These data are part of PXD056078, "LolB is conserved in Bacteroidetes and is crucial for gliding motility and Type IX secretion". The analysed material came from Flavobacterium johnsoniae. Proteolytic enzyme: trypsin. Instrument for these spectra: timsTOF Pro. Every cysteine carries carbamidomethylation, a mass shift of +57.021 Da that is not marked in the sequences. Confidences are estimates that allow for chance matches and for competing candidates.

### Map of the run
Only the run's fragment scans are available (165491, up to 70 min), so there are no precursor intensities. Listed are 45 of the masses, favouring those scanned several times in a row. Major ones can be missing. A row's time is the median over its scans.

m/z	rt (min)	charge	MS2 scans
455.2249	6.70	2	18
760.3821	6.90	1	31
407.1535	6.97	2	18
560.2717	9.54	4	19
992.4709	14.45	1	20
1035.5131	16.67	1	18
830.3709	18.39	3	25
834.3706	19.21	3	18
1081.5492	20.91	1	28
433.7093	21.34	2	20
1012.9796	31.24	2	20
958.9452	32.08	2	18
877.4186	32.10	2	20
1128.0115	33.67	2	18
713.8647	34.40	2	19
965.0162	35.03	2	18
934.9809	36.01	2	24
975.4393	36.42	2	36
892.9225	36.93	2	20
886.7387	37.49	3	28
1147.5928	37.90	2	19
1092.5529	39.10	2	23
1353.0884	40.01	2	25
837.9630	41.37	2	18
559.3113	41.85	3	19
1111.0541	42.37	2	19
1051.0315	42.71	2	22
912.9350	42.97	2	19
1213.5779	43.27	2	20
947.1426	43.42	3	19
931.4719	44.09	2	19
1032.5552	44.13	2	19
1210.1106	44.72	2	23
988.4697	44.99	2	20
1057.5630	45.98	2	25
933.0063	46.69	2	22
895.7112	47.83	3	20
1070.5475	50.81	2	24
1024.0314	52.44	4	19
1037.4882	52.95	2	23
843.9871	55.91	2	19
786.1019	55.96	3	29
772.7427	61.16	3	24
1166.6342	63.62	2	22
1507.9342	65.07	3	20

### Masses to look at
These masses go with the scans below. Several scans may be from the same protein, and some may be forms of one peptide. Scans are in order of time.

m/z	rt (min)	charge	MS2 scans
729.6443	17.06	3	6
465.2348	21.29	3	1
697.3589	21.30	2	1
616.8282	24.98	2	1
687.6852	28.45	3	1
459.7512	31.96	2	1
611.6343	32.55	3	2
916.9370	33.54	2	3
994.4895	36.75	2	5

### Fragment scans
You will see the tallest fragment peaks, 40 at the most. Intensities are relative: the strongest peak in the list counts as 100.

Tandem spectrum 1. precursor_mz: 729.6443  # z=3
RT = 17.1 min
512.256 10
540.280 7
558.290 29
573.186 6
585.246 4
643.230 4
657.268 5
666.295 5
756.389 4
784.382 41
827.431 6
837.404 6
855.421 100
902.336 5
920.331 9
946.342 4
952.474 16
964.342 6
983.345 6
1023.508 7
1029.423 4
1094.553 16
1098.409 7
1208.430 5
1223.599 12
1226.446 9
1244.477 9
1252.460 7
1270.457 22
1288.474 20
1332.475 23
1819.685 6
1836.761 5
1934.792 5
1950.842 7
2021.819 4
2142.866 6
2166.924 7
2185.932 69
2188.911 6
Identified fragments: none made
Leading candidate: no confident match

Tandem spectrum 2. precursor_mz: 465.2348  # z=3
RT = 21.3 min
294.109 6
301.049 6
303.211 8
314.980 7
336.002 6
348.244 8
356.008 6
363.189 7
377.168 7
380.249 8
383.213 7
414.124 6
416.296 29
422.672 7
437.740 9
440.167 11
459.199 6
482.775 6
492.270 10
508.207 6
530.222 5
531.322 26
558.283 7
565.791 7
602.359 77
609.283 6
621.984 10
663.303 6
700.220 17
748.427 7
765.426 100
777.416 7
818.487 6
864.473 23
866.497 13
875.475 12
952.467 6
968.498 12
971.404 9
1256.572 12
Identified fragments: 303.21 [y2 +KR] | 416.30 [y3 +I] | 531.32 [y4 +D] | 602.36 [y5 +A] | 765.43 [y6 +Y] | 383.21 [y6++] | 864.47 [y7 +V] | 530.22 [b5] | 414.12 [b4-NH3]
Leading candidate: SDNNVVYADIKR
Confidence: good

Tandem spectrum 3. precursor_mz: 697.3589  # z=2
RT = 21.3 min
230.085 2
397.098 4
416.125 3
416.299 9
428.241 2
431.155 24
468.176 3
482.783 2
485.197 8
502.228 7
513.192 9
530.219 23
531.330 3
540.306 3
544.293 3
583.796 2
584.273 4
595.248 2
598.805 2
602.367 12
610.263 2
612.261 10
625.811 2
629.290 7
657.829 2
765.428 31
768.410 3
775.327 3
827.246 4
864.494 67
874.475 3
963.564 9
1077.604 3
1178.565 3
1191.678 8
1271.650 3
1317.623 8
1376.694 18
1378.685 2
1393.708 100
Same neutral mass as scan 2, in a different charge state and at about the same time. Recurring here: scan 2's b5, y3, y4, y5 and y6.
Identified fragments: 416.30 [y3 +IKR] | 531.33 [y4 +D] | 602.37 [y5 +A] | 765.43 [y6 +Y] | 864.49 [y7 +V] | 963.56 [y8 +V] | 1077.60 [y9 +N] | 431.16 [b4] | 530.22 [b5 +V] | 629.29 [b6 +V] | 513.19 [b5-NH3] | 612.26 [b6-NH3] | 775.33 [b7-NH3] | 502.23 [a5] | 1393.71 [precursor]
Leading candidate: SDNNVVYADIKR
Confidence: firm

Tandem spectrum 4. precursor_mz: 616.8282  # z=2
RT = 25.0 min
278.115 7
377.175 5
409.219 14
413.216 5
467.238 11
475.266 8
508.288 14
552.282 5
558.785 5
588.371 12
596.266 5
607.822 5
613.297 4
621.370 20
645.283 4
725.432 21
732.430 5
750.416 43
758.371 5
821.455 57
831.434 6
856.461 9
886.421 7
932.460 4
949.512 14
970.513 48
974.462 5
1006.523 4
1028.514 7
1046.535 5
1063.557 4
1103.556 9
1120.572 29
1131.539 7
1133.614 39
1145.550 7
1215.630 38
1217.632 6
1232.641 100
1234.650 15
Identified fragments: 588.37 [y5] | 725.43 [y6 +H] | 856.46 [y7 +M] | 970.51 [y8 +N] | 377.18 [b3 +VYN] | 645.28 [b5 +MH] | 758.37 [b6 +L] | 886.42 [b7 +Q] | 558.79 [y9-NH3++] | 607.82 [precursor-H2O++] | 1232.64 [precursor]
Leading candidate: VYNMHLQSIK
Confidence: firm
Likely interfering peptide: IGNQAEIVYAR (2+), giving 409.22 [y3] | 413.22 [b4] | 508.29 [y4] | 613.30 [b6] | 621.37 [y5] | 750.42 [y6] | 821.46 [y7] | 949.51 [y8] | 1063.56 [y9] | 1120.57 [y10]

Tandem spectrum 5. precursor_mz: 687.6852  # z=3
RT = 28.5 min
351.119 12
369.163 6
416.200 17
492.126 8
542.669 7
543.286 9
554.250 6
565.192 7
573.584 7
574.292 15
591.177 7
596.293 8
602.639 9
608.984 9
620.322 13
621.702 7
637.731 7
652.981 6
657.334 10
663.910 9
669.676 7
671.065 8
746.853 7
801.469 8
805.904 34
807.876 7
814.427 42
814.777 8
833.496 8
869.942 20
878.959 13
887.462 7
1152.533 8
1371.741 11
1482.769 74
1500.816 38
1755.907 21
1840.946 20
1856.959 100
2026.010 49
Identified fragments: 801.47 [y6] | 1371.74 [y11] | 814.43 [y13++ +QQ] | 1755.91 [y14 +Q] | 1856.96 [y15 +T] | 1482.77 [y12-NH3] | 805.90 [y13-NH3++] | 869.94 [y14-NH3++] | 416.20 [b4-H2O]
Leading candidate: GFTQQQEQAEIFKEHIK
Confidence: good

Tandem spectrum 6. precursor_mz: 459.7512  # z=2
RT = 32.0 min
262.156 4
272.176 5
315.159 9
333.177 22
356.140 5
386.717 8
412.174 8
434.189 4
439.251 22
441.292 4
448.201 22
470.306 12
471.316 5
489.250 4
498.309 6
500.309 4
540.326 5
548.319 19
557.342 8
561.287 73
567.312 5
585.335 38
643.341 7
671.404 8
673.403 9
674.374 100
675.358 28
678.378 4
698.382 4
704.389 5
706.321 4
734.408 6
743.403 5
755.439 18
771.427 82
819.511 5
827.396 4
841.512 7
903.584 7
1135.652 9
Identified fragments: 333.18 [y3 +EGK] | 448.20 [y4 +D] | 561.29 [y5 +I] | 674.37 [y6 +I] | 771.43 [y7 +P]
Leading candidate: FPIIDEGK
Confidence: firm

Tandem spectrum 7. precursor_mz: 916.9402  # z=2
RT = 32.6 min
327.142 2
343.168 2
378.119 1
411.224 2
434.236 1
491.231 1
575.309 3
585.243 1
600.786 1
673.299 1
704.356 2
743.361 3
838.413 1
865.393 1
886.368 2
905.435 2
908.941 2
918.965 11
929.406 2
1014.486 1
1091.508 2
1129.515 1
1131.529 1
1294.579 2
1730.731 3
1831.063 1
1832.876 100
Identified fragments: 411.22 [y3 +TYK] | 743.36 [y7] | 1129.52 [y11] | 575.31 [b5] | 704.36 [b6 +E] | 1294.58 [b12]
Leading candidate: LKDAFEEAGEGFGATYK
Confidence: good

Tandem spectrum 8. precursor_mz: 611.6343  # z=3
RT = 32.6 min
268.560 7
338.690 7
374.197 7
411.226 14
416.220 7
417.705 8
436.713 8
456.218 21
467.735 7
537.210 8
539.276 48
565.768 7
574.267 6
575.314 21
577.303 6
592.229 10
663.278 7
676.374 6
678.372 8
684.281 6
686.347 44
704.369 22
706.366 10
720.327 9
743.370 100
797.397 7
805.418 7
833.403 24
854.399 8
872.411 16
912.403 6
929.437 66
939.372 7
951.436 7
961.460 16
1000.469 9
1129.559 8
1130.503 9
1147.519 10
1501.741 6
The same neutral mass as scan 7, in a different charge state and at about the same time. Recurring here: scan 7's b5, b6, y3 and y7.
Identified fragments: 411.23 [y3 +TYK] | 539.28 [y5 +GA] | 686.35 [y6 +F] | 743.37 [y7 +G] | 872.41 [y8 +E] | 436.71 [y8++] | 929.44 [y9 +G] | 1000.47 [y10 +A] | 575.31 [b5] | 704.37 [b6 +E] | 833.40 [b7 +E] | 961.46 [b9 +AG] | 1147.52 [b11 +EG] | 574.27 [b11++] | 854.40 [y8-H2O] | 912.40 [y9-NH3] | 456.22 [y9-H2O++] | 1130.50 [b11-NH3]
Leading candidate: LKDAFEEAGEGFGATYK
Confidence: good

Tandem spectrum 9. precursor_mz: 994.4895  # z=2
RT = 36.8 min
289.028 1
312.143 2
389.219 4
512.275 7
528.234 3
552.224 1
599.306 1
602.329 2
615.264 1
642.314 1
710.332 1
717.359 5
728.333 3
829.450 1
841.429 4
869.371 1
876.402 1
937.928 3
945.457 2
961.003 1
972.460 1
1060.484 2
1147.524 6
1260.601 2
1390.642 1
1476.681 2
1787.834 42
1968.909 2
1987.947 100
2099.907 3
Identified fragments: 389.22 [y3 +NQK] | 602.33 [y5 +NV] | 717.36 [y6 +D] | 945.46 [y8 +DI] | 1060.48 [y9 +D] | 1147.52 [y10 +S] | 1260.60 [y11 +I] | 1476.68 [y13 +SE] | 1787.83 [y16 +PDV] | 937.93 [y17++ +S] | 512.28 [b5] | 599.31 [b6 +S] | 728.33 [b7 +E] | 841.43 [b8 +I] | 710.33 [b7-H2O] | 1987.95 [precursor] | 528.23 [PDVSE internal]
Leading candidate: ISPDVSEISDDIDNVNQK
Confidence: good

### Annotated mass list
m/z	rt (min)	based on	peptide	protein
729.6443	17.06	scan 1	not assigned	-
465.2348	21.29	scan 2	SDNNVVYADIKR	Metal-dependent hydrolase, endonuclease/exonuclease/phosphatase family (A0A1M5KTS8)
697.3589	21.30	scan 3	SDNNVVYADIKR	Metal-dependent hydrolase, endonuclease/exonuclease/phosphatase family (A0A1M5KTS8)
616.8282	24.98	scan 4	VYNMHLQSIK	Metal-dependent hydrolase, endonuclease/exonuclease/phosphatase family (A0A1M5KTS8)
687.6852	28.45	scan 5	GFTQQQEQAEIFKEHIK	Metal-dependent hydrolase, endonuclease/exonuclease/phosphatase family (A0A1M5KTS8)
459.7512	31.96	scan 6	FPIIDEGK	Metal-dependent hydrolase, endonuclease/exonuclease/phosphatase family (A0A1M5KTS8)
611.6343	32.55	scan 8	LKDAFEEAGEGFGATYK	Metal-dependent hydrolase, endonuclease/exonuclease/phosphatase family (A0A1M5KTS8)
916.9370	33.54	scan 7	LKDAFEEAGEGFGATYK	Metal-dependent hydrolase, endonuclease/exonuclease/phosphatase family (A0A1M5KTS8)
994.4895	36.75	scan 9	ISPDVSEISDDIDNVNQK	Metal-dependent hydrolase, endonuclease/exonuclease/phosphatase family (A0A1M5KTS8)

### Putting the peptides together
- Scans 2, 3, 4, 5, 6, 7, 8 and 9: 6 peptides of Metal-dependent hydrolase, endonuclease/exonuclease/phosphatase family (SAMN05444388_103191, A0A1M5KTS8). These scans cover residues 165-172, 178-189, 196-223, 235-251 and 279-295 of its 340 residues.